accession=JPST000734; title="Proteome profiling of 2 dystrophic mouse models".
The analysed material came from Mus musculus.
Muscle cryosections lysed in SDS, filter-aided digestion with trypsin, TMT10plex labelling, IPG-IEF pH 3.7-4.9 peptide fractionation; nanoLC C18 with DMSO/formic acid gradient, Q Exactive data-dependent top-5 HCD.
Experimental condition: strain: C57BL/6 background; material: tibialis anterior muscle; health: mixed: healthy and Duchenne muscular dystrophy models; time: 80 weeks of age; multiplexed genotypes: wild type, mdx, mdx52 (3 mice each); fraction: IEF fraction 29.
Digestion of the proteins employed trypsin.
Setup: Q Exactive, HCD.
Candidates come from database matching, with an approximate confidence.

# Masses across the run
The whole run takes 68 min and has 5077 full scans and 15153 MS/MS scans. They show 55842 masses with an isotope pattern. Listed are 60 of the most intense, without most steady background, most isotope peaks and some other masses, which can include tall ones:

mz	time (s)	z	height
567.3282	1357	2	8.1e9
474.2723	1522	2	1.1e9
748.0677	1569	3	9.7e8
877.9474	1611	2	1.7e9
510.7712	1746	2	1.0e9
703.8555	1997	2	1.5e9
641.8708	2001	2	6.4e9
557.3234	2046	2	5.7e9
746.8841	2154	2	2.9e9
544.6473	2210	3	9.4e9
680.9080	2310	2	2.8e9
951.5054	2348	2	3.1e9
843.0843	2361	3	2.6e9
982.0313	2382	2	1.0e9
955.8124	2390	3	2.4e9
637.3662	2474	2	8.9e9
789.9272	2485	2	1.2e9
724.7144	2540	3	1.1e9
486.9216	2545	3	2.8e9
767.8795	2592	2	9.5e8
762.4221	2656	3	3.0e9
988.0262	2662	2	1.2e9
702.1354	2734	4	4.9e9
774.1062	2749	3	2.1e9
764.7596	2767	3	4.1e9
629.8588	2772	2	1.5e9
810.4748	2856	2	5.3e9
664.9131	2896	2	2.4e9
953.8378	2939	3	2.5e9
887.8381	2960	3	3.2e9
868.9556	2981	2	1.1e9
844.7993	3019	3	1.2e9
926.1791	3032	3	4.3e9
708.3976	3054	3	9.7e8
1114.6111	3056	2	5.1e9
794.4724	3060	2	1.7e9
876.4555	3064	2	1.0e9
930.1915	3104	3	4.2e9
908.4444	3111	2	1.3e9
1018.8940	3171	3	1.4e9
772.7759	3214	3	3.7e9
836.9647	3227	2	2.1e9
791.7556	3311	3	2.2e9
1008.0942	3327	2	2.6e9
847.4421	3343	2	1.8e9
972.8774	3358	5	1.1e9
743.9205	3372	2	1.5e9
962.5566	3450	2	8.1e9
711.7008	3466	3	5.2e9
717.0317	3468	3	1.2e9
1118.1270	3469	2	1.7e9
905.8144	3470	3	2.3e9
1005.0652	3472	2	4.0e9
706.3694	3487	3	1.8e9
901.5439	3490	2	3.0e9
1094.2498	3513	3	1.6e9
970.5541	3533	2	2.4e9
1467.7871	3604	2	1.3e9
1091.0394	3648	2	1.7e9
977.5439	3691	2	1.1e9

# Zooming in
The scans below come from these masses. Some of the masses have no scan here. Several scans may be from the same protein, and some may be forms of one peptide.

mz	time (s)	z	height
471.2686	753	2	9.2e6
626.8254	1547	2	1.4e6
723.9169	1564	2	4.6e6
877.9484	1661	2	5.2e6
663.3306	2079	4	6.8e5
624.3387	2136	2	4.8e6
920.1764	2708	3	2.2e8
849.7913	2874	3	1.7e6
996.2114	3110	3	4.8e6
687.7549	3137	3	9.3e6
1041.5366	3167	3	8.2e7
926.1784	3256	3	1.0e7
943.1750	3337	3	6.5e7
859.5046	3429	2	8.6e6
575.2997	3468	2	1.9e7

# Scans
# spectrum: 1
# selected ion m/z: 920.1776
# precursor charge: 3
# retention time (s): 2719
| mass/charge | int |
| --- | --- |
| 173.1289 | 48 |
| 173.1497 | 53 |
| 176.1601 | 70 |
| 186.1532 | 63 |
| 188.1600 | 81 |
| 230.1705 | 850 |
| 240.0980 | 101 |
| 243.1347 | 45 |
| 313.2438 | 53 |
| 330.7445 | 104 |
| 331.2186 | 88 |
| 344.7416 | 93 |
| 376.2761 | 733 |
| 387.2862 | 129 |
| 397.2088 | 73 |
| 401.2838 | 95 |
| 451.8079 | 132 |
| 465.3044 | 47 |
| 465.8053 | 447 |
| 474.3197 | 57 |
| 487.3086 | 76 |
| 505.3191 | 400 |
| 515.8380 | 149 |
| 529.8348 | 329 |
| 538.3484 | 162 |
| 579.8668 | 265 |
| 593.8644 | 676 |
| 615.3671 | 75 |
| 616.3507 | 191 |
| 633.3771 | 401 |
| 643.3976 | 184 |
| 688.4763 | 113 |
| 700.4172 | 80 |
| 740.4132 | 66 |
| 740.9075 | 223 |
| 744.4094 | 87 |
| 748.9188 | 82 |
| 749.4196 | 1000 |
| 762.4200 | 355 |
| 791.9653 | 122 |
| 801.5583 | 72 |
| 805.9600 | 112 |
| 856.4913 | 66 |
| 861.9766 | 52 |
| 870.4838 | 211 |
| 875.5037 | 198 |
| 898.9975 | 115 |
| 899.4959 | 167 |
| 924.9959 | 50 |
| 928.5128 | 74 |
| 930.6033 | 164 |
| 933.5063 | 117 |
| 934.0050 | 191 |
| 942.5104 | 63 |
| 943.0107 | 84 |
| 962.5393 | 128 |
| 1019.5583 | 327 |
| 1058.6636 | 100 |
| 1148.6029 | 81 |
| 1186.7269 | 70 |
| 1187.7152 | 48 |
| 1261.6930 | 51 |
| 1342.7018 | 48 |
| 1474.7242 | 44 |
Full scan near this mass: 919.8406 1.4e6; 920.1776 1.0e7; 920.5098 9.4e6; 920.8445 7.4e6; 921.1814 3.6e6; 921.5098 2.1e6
Possible sequences: {"(tmt)-TK(tmt)LEQQVDD(-h2o)LEGSLEQEK(tmt)": "low, 45%", "(tmt)-TK(tmt)LEQQVD(-h2o)DLEGSLEQEK(tmt)": "low, 45%"}
Protein: Myosin-4 (Myh4, Q5SX39) (or a close relative)
Annotated peaks (best match): 749.42 [b9++], 230.17 [tag ion], 376.28 [y1+], 593.86 [b6++], 465.81 [b4++], 633.38 [y3+], 505.32 [y2+], 762.42 [y4+], 529.83 [b5++], 1019.56 [y7+], 740.91 [b9-NH3++], 870.48 [b11++], 875.50 [y5+], 934.01 [b13-NH3++], 616.35 [y3-NH3+], 643.40 [b7++], 899.50 [b12++ isotope], 930.60 [b4+], 962.54 [y6+], 933.51 [b13-H2O++], 899.00 [b12++], 688.48 [b2+], 805.96 [b10++], 1058.66 [b5+], 401.28 [b3++], 344.74 [b2++], 331.22 [b1+], 744.41 [y4-H2O+], 943.01 [b13++ isotope], 1148.60 [y8+], 487.31 [y2-H2O+], 615.37 [y3-H2O+], 801.56 [b3+], 1186.73 [b6+], 740.41 [b9-H2O++], 942.51 [b13++], 861.98 [b11-NH3++], 1261.69 [y9+], 243.13 [internal LE]

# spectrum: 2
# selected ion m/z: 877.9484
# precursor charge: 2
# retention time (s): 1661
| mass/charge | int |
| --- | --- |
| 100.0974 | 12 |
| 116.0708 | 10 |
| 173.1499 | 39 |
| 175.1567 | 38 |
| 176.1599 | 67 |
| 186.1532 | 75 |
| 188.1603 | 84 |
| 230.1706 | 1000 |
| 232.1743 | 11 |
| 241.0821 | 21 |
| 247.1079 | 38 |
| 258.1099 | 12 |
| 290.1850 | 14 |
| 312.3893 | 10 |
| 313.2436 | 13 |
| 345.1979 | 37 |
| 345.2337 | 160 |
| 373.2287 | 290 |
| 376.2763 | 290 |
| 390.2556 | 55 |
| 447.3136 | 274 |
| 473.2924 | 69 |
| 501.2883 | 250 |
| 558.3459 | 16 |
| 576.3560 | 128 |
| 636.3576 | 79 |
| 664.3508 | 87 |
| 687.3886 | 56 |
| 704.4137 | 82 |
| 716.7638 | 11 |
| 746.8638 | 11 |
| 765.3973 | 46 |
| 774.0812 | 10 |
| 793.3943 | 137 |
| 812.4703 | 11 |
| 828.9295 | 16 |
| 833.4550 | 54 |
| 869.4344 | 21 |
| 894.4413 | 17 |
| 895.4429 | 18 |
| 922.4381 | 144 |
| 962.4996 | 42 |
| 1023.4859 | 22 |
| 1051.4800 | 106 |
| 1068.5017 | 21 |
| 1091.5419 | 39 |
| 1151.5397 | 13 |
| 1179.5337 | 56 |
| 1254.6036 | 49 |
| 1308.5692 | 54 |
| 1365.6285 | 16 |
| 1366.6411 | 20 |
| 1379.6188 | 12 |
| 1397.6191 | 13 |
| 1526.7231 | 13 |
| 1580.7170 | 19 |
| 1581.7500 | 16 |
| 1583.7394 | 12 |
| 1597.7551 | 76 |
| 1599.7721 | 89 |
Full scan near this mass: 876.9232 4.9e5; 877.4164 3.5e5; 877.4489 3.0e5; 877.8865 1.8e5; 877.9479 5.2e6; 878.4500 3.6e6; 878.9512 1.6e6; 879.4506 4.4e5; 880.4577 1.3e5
Possible sequences: {"(tmt)-E(me)QYEEEQEAK(tmt)": "fairly high, 90%"}
Protein: Myosin-4 (Myh4, Q5SX39) (or a close relative)
Annotated peaks: 230.17 [tag ion], 373.23 [b1+], 376.28 [y1+], 447.31 [y2+], 501.29 [b2+], 345.23 [a1+], 922.44 [b5+], 793.39 [b4+], 576.36 [y3+], 1051.48 [b6+], 664.35 [b3+], 704.41 [y4+], 636.36 [a3+], 473.29 [a2+], 1179.53 [b7+], 687.39 [y4-NH3+], 833.46 [y5+], 1308.57 [b8+], 1254.60 [y8+], 765.40 [a4+], 962.50 [y6+], 1091.54 [y7+], 1023.49 [a6+], 869.43 [precursor-NH3++], 1366.64 [y9-NH3+ isotope], 895.44 [a5+ isotope], 894.44 [a5+], 558.35 [y3-H2O+], 1365.63 [y9-NH3+], 1151.54 [a7+], 1379.62 [b9+], 258.11 [internal EQ]

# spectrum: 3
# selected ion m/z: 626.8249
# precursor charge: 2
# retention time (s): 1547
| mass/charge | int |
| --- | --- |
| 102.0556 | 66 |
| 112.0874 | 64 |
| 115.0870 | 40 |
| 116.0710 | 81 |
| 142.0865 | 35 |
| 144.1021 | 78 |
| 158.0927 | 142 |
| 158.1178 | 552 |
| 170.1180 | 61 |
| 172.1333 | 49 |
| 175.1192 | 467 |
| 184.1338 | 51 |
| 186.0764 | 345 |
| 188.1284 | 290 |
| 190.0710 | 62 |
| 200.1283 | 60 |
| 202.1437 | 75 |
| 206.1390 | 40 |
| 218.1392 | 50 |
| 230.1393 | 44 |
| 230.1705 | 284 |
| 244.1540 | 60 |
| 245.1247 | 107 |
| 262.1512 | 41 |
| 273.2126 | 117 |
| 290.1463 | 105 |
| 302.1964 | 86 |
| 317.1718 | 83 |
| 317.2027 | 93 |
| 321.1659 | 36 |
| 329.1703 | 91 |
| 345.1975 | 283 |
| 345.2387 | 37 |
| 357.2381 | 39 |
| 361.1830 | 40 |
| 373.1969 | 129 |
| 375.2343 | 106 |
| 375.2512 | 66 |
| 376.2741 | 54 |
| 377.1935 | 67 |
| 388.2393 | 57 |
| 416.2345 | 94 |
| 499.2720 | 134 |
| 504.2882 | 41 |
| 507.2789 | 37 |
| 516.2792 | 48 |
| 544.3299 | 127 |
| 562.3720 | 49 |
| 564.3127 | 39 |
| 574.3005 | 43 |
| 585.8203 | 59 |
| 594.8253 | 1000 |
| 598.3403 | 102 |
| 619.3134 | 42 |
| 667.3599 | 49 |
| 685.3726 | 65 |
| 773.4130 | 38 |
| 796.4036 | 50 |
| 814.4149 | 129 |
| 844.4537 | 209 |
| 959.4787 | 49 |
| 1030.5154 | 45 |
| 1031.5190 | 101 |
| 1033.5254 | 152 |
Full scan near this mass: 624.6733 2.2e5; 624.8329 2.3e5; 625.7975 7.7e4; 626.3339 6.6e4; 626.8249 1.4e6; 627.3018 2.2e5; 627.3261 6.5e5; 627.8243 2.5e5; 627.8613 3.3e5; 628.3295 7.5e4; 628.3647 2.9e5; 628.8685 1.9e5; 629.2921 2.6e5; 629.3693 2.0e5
Possible sequences: {"(tmt)-DAM(ox)VSQ(deam)LSR": "high, 98%"}
Protein: Myosin-4 (Myh4, Q5SX39)
Annotated peaks: 594.83 [precursor-CH4SO++], 175.12 [y1+], 230.17 [tag ion], 345.20 [b1+], 844.45 [y8-CH4SO+], 158.09 [y1-NH3+], 499.27 [b3-CH4SO+], 814.41 [b6-CH4SO+], 245.12 [y2-NH3+], 375.23 [y3+], 598.34 [b4-CH4SO+], 416.23 [b2+], 317.20 [a1+], 685.37 [b5-CH4SO+], 112.09 [Imm-R-NH3], 388.24 [a2+], 262.15 [y2+], 773.41 [y7-CH4SO+]

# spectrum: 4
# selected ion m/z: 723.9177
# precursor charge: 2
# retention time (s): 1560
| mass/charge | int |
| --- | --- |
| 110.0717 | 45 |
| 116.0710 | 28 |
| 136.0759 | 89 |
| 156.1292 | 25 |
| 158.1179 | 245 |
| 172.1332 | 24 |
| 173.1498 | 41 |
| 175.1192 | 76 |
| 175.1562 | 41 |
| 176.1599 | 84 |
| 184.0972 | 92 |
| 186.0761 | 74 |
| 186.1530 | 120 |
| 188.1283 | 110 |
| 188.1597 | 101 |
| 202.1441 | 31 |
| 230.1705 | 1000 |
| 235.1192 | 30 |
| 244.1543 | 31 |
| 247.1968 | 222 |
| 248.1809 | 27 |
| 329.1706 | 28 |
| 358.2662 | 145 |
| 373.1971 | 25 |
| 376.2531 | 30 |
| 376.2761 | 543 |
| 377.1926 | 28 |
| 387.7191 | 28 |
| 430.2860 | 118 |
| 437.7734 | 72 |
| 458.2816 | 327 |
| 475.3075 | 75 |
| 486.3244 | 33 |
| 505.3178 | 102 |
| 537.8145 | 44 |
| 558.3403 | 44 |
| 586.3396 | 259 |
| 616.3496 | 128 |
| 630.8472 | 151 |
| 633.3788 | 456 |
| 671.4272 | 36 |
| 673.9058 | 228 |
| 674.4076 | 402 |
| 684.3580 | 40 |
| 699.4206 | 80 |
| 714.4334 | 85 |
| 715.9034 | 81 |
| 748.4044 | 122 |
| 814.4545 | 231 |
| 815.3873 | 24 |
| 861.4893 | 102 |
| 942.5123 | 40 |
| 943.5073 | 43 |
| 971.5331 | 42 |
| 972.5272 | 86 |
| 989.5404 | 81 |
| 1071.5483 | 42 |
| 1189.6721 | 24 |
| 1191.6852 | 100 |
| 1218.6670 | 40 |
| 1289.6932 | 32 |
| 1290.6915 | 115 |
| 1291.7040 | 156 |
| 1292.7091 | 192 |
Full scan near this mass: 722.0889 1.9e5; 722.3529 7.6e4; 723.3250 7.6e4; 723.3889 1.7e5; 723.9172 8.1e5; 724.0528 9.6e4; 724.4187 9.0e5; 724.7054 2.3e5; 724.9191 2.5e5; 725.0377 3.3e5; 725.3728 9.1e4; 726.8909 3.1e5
Possible sequences: {"(tmt)-K(succ)QIDQEK(tmt)": "fairly high, 90%"}
Protein: Myosin-4 (Myh4, Q5SX39)
Annotated peaks: 230.17 [tag ion], 376.28 [y1+], 633.38 [y3+], 458.28 [b1+], 586.34 [b2+], 814.45 [b4+], 358.27 [y1-H2O+], 616.35 [y3-NH3+], 748.40 [y4+], 430.29 [a1+], 861.49 [y5+], 505.32 [y2+], 972.53 [y6-NH3+], 989.54 [y6+], 699.42 [b3+], 558.34 [a2+], 943.51 [b5+ isotope], 971.53 [y6-H2O+], 1071.55 [b6+], 942.51 [b5+], 671.43 [a3+]

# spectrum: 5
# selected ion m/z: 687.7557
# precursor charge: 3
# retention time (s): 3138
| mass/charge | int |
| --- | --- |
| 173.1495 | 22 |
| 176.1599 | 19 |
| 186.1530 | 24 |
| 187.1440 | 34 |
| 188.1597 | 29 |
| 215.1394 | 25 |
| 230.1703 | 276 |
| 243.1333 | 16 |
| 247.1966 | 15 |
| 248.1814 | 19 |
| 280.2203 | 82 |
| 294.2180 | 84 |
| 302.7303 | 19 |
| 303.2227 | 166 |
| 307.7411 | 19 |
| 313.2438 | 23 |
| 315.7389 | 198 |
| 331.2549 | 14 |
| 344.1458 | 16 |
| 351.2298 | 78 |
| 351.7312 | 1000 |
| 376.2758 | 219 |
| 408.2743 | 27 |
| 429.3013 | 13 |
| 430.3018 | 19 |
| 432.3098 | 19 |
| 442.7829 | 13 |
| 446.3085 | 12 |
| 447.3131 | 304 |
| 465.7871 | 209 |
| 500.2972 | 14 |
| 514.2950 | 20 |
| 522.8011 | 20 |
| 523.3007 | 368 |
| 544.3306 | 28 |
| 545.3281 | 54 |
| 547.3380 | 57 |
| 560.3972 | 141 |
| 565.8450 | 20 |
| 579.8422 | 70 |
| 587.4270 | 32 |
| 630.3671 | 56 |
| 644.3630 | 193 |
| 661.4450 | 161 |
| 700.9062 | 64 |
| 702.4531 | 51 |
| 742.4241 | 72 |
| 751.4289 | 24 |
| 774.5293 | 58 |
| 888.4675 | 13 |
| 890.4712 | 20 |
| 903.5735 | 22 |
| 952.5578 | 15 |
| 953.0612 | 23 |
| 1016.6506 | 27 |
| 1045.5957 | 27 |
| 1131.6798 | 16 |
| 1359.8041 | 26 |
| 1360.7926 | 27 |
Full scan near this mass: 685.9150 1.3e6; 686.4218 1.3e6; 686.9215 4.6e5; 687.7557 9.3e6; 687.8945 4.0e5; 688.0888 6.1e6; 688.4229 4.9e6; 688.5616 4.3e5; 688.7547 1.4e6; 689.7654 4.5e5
Possible sequences: {"(tmt)-K(tmt)DIDDLELTLAK(tmt)": "high, 99%"}
Protein: Myosin-4 (Myh4, Q5SX39) (or a close relative)
Annotated peaks: 351.73 [b2++], 523.30 [b5++], 447.31 [y2+], 230.17 [tag ion], 376.28 [y1+], 465.79 [b4++], 644.36 [b7++], 661.45 [y4+], 560.40 [y3+], 294.22 [b1++], 742.42 [b9-H2O++], 579.84 [b6++], 700.91 [b8++], 774.53 [y5+], 702.45 [b2+], 187.14 [internal LT-CO], 587.43 [b1+], 1016.65 [y7+], 1045.60 [b5+], 408.27 [b3++], 1359.80 [y10+], 215.14 [internal LT], 751.43 [b9++], 903.57 [y6+], 514.30 [b5-H2O++], 344.15 [internal DID], 243.13 [internal LE], 1131.68 [y8+], 429.30 [y2-H2O+]

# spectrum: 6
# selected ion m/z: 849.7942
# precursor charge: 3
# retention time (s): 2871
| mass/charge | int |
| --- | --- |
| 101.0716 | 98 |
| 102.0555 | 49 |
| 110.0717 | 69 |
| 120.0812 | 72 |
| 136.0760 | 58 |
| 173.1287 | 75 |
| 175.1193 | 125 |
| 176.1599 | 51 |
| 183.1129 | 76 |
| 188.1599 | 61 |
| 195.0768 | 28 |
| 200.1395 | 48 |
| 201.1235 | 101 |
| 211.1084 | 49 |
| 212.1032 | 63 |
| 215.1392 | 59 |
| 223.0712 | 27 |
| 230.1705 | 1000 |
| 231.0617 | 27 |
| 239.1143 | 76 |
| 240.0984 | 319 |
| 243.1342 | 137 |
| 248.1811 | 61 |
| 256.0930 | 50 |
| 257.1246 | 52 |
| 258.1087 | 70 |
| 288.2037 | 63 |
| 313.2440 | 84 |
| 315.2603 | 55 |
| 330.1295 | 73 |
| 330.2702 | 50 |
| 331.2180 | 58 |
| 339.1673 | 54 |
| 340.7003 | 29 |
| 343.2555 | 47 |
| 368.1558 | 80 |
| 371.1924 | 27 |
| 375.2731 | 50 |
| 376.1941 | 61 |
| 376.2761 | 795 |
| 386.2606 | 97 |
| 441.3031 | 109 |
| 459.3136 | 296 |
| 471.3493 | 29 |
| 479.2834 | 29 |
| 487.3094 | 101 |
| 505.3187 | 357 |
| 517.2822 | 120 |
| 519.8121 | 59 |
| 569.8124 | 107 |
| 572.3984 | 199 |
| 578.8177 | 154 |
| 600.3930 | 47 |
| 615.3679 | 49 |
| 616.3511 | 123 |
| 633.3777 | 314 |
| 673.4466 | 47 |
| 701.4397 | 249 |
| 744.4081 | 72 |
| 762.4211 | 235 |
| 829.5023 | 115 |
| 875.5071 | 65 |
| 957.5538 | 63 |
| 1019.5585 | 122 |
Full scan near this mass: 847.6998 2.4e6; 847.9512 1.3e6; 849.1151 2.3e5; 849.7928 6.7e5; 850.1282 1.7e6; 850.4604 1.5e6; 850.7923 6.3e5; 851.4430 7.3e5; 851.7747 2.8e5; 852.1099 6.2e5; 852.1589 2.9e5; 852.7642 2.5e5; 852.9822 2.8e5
Possible sequences: {"TK(tmt)LEQQVDDLEGSLEQEK(tmt)": "high, 99%"}
Protein: Myosin-4 (Myh4, Q5SX39) (or a close relative)
Annotated peaks: 230.17 [tag ion], 376.28 [y1+], 505.32 [y2+], 240.10 [internal EQ-H2O], 633.38 [y3+], 459.31 [b2+], 701.44 [b4+], 762.42 [y4+], 572.40 [b3+], 243.13 [internal LE], 616.35 [y3-NH3+], 1019.56 [y7+], 829.50 [b5+], 441.30 [b2-H2O+], 201.12 [internal SL], 487.31 [y2-H2O+], 101.07 [Imm-Q], 183.11 [internal SL-H2O], 173.13 [internal SL-CO], 330.13 [internal VDD], 744.41 [y4-H2O+], 258.11 [internal EQ], 875.51 [y5+], 957.55 [b6+], 215.14 [internal LE-CO], 519.81 [b7-H2O++], 257.12 [internal QQ], 615.37 [y3-H2O+], 102.06 [Imm-E], 673.45 [a4+], 600.39 [internal K(tmt)LE], 471.35 [internal K(tmt)L], 479.28 [b6++], 371.19 [internal LEQ], 231.06 [internal DD]

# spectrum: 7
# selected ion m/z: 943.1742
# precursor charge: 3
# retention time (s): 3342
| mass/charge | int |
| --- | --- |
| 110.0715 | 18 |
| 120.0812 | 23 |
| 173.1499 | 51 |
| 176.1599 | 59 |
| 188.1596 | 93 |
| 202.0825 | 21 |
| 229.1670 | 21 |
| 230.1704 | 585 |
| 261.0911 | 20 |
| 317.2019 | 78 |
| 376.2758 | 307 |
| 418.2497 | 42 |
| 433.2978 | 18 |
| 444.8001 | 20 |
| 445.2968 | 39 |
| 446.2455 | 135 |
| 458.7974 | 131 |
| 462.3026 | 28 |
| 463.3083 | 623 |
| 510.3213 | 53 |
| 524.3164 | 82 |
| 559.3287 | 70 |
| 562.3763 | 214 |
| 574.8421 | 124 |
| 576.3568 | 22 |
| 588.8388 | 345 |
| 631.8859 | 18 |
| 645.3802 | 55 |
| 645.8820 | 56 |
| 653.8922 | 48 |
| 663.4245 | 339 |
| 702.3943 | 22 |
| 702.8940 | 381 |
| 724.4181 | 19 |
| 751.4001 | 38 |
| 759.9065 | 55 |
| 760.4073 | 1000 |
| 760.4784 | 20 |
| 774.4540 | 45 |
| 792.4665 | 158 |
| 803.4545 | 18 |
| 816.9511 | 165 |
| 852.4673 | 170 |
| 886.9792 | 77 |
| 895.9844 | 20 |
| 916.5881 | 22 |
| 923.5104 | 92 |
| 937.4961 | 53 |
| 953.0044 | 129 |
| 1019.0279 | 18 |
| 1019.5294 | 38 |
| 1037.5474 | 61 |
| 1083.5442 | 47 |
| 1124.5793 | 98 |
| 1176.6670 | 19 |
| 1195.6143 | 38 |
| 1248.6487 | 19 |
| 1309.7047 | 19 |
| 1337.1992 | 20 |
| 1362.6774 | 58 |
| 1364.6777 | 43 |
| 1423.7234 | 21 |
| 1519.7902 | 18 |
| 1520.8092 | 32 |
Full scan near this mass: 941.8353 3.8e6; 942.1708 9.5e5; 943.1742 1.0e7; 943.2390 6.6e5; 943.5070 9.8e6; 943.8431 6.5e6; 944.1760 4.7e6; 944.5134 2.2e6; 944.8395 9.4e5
Possible sequences: {"(tmt)-SELK(tmt)MEIDDLASNMETVSK(tmt)": "high, 99%"}
Protein: Myosin-4 (Myh4, Q5SX39)
Annotated peaks: 760.41 [b9++], 463.31 [y2+], 230.17 [tag ion], 702.89 [b8++], 588.84 [b6++], 663.42 [y4+], 376.28 [y1+], 562.38 [y3+], 852.47 [b11++], 816.95 [b10++], 792.47 [y5+], 446.25 [b2+], 458.80 [b4++], 953.00 [b13++], 1124.58 [y8+], 923.51 [y6+], 524.32 [b5++], 317.20 [b1+], 886.98 [b12-H2O++], 559.33 [b3+], 1037.55 [y7+], 645.88 [b7++ isotope], 645.38 [b7++], 937.50 [precursor-NH3+++], 774.45 [y5-H2O+], 418.25 [a2+], 445.30 [y2-H2O+], 751.40 [b9-H2O++], 1195.61 [y9+], 916.59 [b4+], 1423.72 [y11+], 202.08 [internal SN], 895.98 [b12++], 261.09 [internal ME], 1176.67 [b6+]

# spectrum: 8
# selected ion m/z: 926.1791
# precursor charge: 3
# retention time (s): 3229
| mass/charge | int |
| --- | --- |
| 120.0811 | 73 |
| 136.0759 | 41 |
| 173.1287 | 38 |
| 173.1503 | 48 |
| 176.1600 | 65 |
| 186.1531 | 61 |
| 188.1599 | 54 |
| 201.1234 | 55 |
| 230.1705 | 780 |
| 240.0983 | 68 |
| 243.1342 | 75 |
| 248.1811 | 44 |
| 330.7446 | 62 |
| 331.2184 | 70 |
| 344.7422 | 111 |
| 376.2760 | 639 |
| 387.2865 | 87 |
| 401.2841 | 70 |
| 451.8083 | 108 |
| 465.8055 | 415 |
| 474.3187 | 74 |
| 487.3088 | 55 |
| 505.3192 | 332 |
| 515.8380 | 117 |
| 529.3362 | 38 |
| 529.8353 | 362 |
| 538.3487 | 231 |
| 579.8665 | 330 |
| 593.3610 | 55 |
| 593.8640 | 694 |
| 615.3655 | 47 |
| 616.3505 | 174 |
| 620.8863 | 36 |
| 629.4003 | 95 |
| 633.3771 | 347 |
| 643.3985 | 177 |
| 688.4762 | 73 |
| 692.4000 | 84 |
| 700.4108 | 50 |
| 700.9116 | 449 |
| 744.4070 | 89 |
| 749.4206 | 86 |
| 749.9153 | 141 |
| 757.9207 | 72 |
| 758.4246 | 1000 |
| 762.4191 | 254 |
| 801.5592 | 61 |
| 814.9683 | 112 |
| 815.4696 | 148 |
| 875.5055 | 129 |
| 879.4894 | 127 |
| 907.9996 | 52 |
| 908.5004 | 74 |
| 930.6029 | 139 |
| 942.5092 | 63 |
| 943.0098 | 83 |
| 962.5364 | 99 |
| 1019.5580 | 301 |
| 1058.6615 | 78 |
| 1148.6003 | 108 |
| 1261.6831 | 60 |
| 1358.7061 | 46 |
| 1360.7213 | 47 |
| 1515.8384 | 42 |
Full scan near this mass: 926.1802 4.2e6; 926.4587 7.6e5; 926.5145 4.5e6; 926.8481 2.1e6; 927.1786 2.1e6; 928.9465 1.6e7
Compared with scan 6, this peptide measures about 229.15 Da heavier. The peaks in common include scan 6's y1+, y2+, y3+, y4+, y5+ and y7+. Moved by the same mass, divided by the ion's charge: scan 6's b2+ to 688.48, b3+ to 801.56, b4+ to 930.60, b5+ to 1058.66, b6++ to 593.86.
Possible sequences: {"(tmt)-TK(tmt)LEQQVDDLEGSLEQEK(tmt)": "high, 99%"}
Protein: Myosin-4 (Myh4, Q5SX39) (or a close relative)
Annotated peaks: 758.42 [b9++], 230.17 [tag ion], 593.86 [b6++], 376.28 [y1+], 700.91 [b8++], 465.81 [b4++], 529.84 [b5++], 633.38 [y3+], 505.32 [y2+], 1019.56 [y7+], 762.42 [y4+], 643.40 [b7++], 616.35 [y3-NH3+], 815.47 [b10++ isotope], 749.92 [b9-NH3++], 930.60 [b4+], 875.51 [y5+], 879.49 [b11++], 814.97 [b10++], 344.74 [b2++], 1148.60 [y8+], 962.54 [y6+], 744.41 [y4-H2O+], 749.42 [b9-H2O++], 692.40 [b8-NH3++], 943.01 [b13-NH3++], 1058.66 [b5+], 243.13 [internal LE], 908.50 [b12++ isotope], 688.48 [b2+], 331.22 [b1+], 401.28 [b3++], 942.51 [b13-H2O++], 801.56 [b3+], 1261.68 [y9+], 487.31 [y2-H2O+], 201.12 [internal SL], 908.00 [b12++], 615.37 [y3-H2O+], 1358.71 [y10-H2O+], 1515.84 [b9+], 173.13 [internal SL-CO]

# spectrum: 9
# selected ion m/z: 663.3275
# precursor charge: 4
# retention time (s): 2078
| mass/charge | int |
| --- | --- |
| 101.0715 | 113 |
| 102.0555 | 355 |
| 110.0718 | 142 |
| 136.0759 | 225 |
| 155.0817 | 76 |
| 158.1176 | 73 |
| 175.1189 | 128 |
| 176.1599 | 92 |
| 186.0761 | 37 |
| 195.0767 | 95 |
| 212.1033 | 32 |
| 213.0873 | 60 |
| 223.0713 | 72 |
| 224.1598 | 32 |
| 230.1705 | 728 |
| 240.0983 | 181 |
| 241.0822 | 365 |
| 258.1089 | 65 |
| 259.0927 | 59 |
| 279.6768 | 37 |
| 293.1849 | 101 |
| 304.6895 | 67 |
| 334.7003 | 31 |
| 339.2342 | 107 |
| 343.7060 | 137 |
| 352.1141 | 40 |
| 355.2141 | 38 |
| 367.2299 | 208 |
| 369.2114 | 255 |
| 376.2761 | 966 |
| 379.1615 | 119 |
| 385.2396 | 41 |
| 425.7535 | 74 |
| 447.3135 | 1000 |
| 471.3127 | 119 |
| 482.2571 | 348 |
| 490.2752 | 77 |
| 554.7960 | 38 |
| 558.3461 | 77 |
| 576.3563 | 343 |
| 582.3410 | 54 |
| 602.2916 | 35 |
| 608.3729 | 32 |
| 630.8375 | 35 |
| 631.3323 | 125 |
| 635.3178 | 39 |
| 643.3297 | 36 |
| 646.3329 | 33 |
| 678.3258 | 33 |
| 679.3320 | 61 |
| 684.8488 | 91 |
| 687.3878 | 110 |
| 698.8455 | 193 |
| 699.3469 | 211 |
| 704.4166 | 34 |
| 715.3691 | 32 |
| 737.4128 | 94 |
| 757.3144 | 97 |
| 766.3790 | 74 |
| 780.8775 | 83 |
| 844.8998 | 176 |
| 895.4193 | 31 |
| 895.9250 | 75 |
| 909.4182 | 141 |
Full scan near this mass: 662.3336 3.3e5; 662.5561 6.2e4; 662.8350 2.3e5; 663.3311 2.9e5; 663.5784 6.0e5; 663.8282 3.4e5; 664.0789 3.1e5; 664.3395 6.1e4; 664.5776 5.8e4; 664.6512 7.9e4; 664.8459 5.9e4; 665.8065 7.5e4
Compared with scan 2, the neutral mass is about 895.40 Da heavier. Shared peaks include that scan's y1+, y2+, y3+ and y4+.
Possible sequences: {"(tmt)-HDC(cam)DLLREQYEEEQEAK(tmt)": "high, 99%"}
Protein: Myosin-4 (Myh4, Q5SX39) (or a close relative)
Annotated peaks: 447.31 [y2+], 376.28 [y1+], 230.17 [tag ion], 241.08 [internal EE-H2O], 102.06 [Imm-E], 482.26 [b2+], 576.36 [y3+], 136.08 [Imm-Y], 699.35 [b9++ isotope], 367.23 [b1+], 698.85 [b9++], 240.10 [internal EQ-H2O], 844.90 [b11++], 110.07 [Imm-H], 909.42 [b12++], 343.71 [y4-H2O++], 379.16 [b4++], 101.07 [Imm-Q], 687.39 [y4-NH3+], 339.23 [a1+], 757.31 [b4+], 558.35 [y3-H2O+], 258.11 [internal EQ], 259.09 [internal EE], 279.68 [y3-H2O++], 704.42 [y4+], 224.16 [y2++]

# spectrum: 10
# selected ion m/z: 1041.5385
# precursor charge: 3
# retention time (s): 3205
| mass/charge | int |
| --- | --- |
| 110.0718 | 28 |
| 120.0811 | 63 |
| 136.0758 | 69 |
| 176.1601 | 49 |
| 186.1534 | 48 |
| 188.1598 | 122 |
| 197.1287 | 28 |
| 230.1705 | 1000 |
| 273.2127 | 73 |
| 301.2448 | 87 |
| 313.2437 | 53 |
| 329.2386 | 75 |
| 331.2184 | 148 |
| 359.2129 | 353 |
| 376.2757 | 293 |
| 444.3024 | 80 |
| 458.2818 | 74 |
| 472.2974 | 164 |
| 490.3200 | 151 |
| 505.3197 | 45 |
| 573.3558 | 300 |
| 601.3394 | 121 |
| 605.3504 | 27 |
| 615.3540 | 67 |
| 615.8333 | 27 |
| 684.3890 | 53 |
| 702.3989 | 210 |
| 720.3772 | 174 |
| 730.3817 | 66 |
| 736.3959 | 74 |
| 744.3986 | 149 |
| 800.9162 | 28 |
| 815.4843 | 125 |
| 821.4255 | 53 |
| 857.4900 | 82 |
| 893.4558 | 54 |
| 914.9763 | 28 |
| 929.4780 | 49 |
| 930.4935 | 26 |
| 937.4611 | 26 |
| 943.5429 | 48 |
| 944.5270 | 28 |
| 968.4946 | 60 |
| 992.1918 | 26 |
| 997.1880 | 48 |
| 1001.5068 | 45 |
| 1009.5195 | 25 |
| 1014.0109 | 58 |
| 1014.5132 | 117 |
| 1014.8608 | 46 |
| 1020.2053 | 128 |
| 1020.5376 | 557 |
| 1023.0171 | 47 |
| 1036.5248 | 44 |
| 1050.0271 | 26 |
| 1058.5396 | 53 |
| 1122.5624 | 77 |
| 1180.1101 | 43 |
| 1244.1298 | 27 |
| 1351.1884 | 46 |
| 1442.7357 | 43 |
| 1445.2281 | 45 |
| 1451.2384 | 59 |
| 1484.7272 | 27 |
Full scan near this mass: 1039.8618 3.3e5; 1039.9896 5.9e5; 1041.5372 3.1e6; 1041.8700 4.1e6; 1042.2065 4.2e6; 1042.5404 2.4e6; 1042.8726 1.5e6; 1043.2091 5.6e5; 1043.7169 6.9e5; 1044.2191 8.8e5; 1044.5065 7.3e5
Possible sequences: {"(tmt)-ELEE(me)ISERLEEAGGATSAQIEM(ox)NK(tmt)": "low, 60%", "(tmt)-ELE(me)EISERLEEAGGATSAQIEM(ox)NK(tmt)": "very low, 20%"}
Protein: Myosin-4 (Myh4, Q5SX39) (or a close relative)
Annotated peaks (best match): 230.17 [tag ion], 359.21 [b1+], 573.36 [y3-CH4SO+], 376.28 [y1+], 702.40 [y4-CH4SO+], 472.30 [b2+], 490.32 [y2+], 744.40 [b4+], 331.22 [a1+], 1020.21 [precursor-CH4SO+++], 815.48 [y5-CH4SO+], 601.34 [b3+], 1014.51 [b17-H2O++ isotope], 857.49 [b5+], 444.30 [a2+], 1122.56 [b19++], 736.40 [b10++], 1014.01 [b17-H2O++], 893.46 [b14++], 1058.54 [b18++], 943.54 [y6-CH4SO+], 1023.02 [b17++], 800.92 [b11++], 1050.03 [b18-NH3++]

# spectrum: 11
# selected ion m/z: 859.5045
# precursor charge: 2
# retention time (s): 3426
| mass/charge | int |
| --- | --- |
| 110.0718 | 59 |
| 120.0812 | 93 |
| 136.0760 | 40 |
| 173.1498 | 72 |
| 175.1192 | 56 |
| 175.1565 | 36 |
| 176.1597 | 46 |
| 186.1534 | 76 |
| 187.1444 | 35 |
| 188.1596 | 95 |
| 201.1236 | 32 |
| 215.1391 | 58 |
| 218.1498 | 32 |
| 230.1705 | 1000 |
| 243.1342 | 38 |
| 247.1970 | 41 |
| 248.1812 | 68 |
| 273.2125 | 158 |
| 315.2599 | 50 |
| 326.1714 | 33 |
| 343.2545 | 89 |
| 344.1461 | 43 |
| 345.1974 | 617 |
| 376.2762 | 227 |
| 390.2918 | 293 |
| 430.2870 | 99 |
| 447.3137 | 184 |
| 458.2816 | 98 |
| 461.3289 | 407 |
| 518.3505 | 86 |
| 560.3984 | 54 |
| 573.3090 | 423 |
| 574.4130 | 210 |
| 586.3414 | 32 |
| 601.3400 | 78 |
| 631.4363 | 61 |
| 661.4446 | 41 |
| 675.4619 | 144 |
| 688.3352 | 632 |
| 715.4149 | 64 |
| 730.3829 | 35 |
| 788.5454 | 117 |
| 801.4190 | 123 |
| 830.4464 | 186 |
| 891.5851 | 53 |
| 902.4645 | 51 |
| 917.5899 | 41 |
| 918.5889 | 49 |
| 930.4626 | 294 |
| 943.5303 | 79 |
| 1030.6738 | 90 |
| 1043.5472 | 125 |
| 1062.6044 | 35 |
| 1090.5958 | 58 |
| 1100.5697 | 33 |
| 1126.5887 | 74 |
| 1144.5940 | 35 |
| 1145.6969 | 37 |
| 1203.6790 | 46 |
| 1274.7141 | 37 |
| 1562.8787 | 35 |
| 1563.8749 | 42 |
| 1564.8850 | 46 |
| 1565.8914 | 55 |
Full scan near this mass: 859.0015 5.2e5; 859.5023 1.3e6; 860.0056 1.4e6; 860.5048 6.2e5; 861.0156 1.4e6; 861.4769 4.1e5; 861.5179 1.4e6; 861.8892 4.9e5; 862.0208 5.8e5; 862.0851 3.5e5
Possible sequences: no confident match

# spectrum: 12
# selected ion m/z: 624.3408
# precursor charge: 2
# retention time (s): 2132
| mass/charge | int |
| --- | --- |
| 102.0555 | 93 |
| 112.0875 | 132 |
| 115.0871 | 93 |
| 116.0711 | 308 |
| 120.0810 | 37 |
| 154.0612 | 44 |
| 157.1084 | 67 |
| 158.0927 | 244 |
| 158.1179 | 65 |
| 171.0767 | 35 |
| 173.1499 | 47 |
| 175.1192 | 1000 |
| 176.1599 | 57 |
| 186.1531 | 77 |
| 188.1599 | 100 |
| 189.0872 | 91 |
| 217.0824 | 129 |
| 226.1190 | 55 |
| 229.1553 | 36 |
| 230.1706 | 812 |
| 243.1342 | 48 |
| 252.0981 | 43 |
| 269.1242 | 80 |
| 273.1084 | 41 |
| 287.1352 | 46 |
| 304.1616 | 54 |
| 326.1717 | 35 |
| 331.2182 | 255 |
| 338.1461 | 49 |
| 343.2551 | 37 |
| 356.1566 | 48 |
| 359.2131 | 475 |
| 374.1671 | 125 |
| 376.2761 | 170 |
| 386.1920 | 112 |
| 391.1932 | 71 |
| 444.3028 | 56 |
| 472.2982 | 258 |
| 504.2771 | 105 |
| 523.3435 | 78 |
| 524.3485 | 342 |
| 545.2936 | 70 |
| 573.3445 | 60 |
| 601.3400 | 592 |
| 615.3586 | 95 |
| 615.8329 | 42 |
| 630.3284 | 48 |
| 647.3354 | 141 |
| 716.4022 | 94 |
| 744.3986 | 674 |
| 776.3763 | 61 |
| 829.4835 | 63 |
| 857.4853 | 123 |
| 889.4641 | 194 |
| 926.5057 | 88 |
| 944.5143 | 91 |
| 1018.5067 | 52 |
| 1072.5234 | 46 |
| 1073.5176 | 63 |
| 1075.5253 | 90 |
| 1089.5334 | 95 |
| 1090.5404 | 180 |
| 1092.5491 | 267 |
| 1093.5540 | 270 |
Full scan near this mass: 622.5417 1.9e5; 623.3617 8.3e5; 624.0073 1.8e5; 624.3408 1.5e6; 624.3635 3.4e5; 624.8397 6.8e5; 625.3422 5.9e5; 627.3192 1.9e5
Possible sequences: {"(tmt)-ELEE(me)ISER": "low, 45%", "(tmt)-ELEE(me)LSER": "low, 45%"}
Protein: Myosin-4 (Myh4, Q5SX39) (or a close relative)
Annotated peaks (best match): 175.12 [y1+], 230.17 [tag ion], 744.40 [b4+], 601.34 [b3+], 359.21 [b1+], 472.30 [b2+], 331.22 [a1+], 158.09 [y1-NH3+], 889.46 [y7+], 647.34 [y5+], 112.09 [Imm-R-NH3], 217.08 [internal SE], 374.17 [y3-NH3+], 857.49 [b5+], 386.19 [internal LEE(me)], 504.28 [y4+], 716.40 [a4+], 102.06 [Imm-E], 189.09 [internal SE-CO], 944.51 [b6+], 926.51 [b6-H2O+], 391.19 [y3+], 157.11 [y1-H2O+], 829.48 [a5+], 776.38 [y6+], 573.34 [a3+], 444.30 [a2+], 304.16 [y2+], 243.13 [internal LE], 287.14 [y2-NH3+], 273.11 [internal EE(me)]

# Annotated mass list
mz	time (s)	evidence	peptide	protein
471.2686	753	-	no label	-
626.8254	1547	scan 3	(tmt)-DAM(ox)VSQ(deam)LSR	Myh4
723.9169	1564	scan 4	(tmt)-K(succ)QIDQEK(tmt)	Myh4
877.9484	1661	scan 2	(tmt)-E(me)QYEEEQEAK(tmt)	Myh4 (or a close relative)
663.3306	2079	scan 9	(tmt)-HDC(cam)DLLREQYEEEQEAK(tmt)	Myh4 (or a close relative)
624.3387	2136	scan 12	(tmt)-ELEE(me)ISER (I or L uncertain)	Myh4 (or a close relative)
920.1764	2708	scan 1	(tmt)-TK(tmt)LEQQVDD(-h2o)LEGSLEQEK(tmt) (site uncertain)	Myh4 (or a close relative)
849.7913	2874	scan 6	TK(tmt)LEQQVDDLEGSLEQEK(tmt)	Myh4 (or a close relative)
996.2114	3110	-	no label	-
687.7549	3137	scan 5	(tmt)-K(tmt)DIDDLELTLAK(tmt)	Myh4 (or a close relative)
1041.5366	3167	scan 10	(tmt)-ELEE(me)ISERLEEAGGATSAQIEM(ox)NK(tmt) (site uncertain)	Myh4 (or a close relative)
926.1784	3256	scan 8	(tmt)-TK(tmt)LEQQVDDLEGSLEQEK(tmt)	Myh4 (or a close relative)
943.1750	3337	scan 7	(tmt)-SELK(tmt)MEIDDLASNMETVSK(tmt)	Myh4
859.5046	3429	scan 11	no label	-
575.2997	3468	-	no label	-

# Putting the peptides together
- Scans 1, 2, 3, 4, 5, 6, 7, 8, 9, 10 and 12: 9 peptides of Myosin-4 (Myh4, Q5SX39). These scans cover residues 956-967, 1029-1046, 1146-1169, 1226-1244, 1299-1307, 1342-1358 and 1535-1541 of its 1939 residues. 6 of the peptides could also come from a close relative.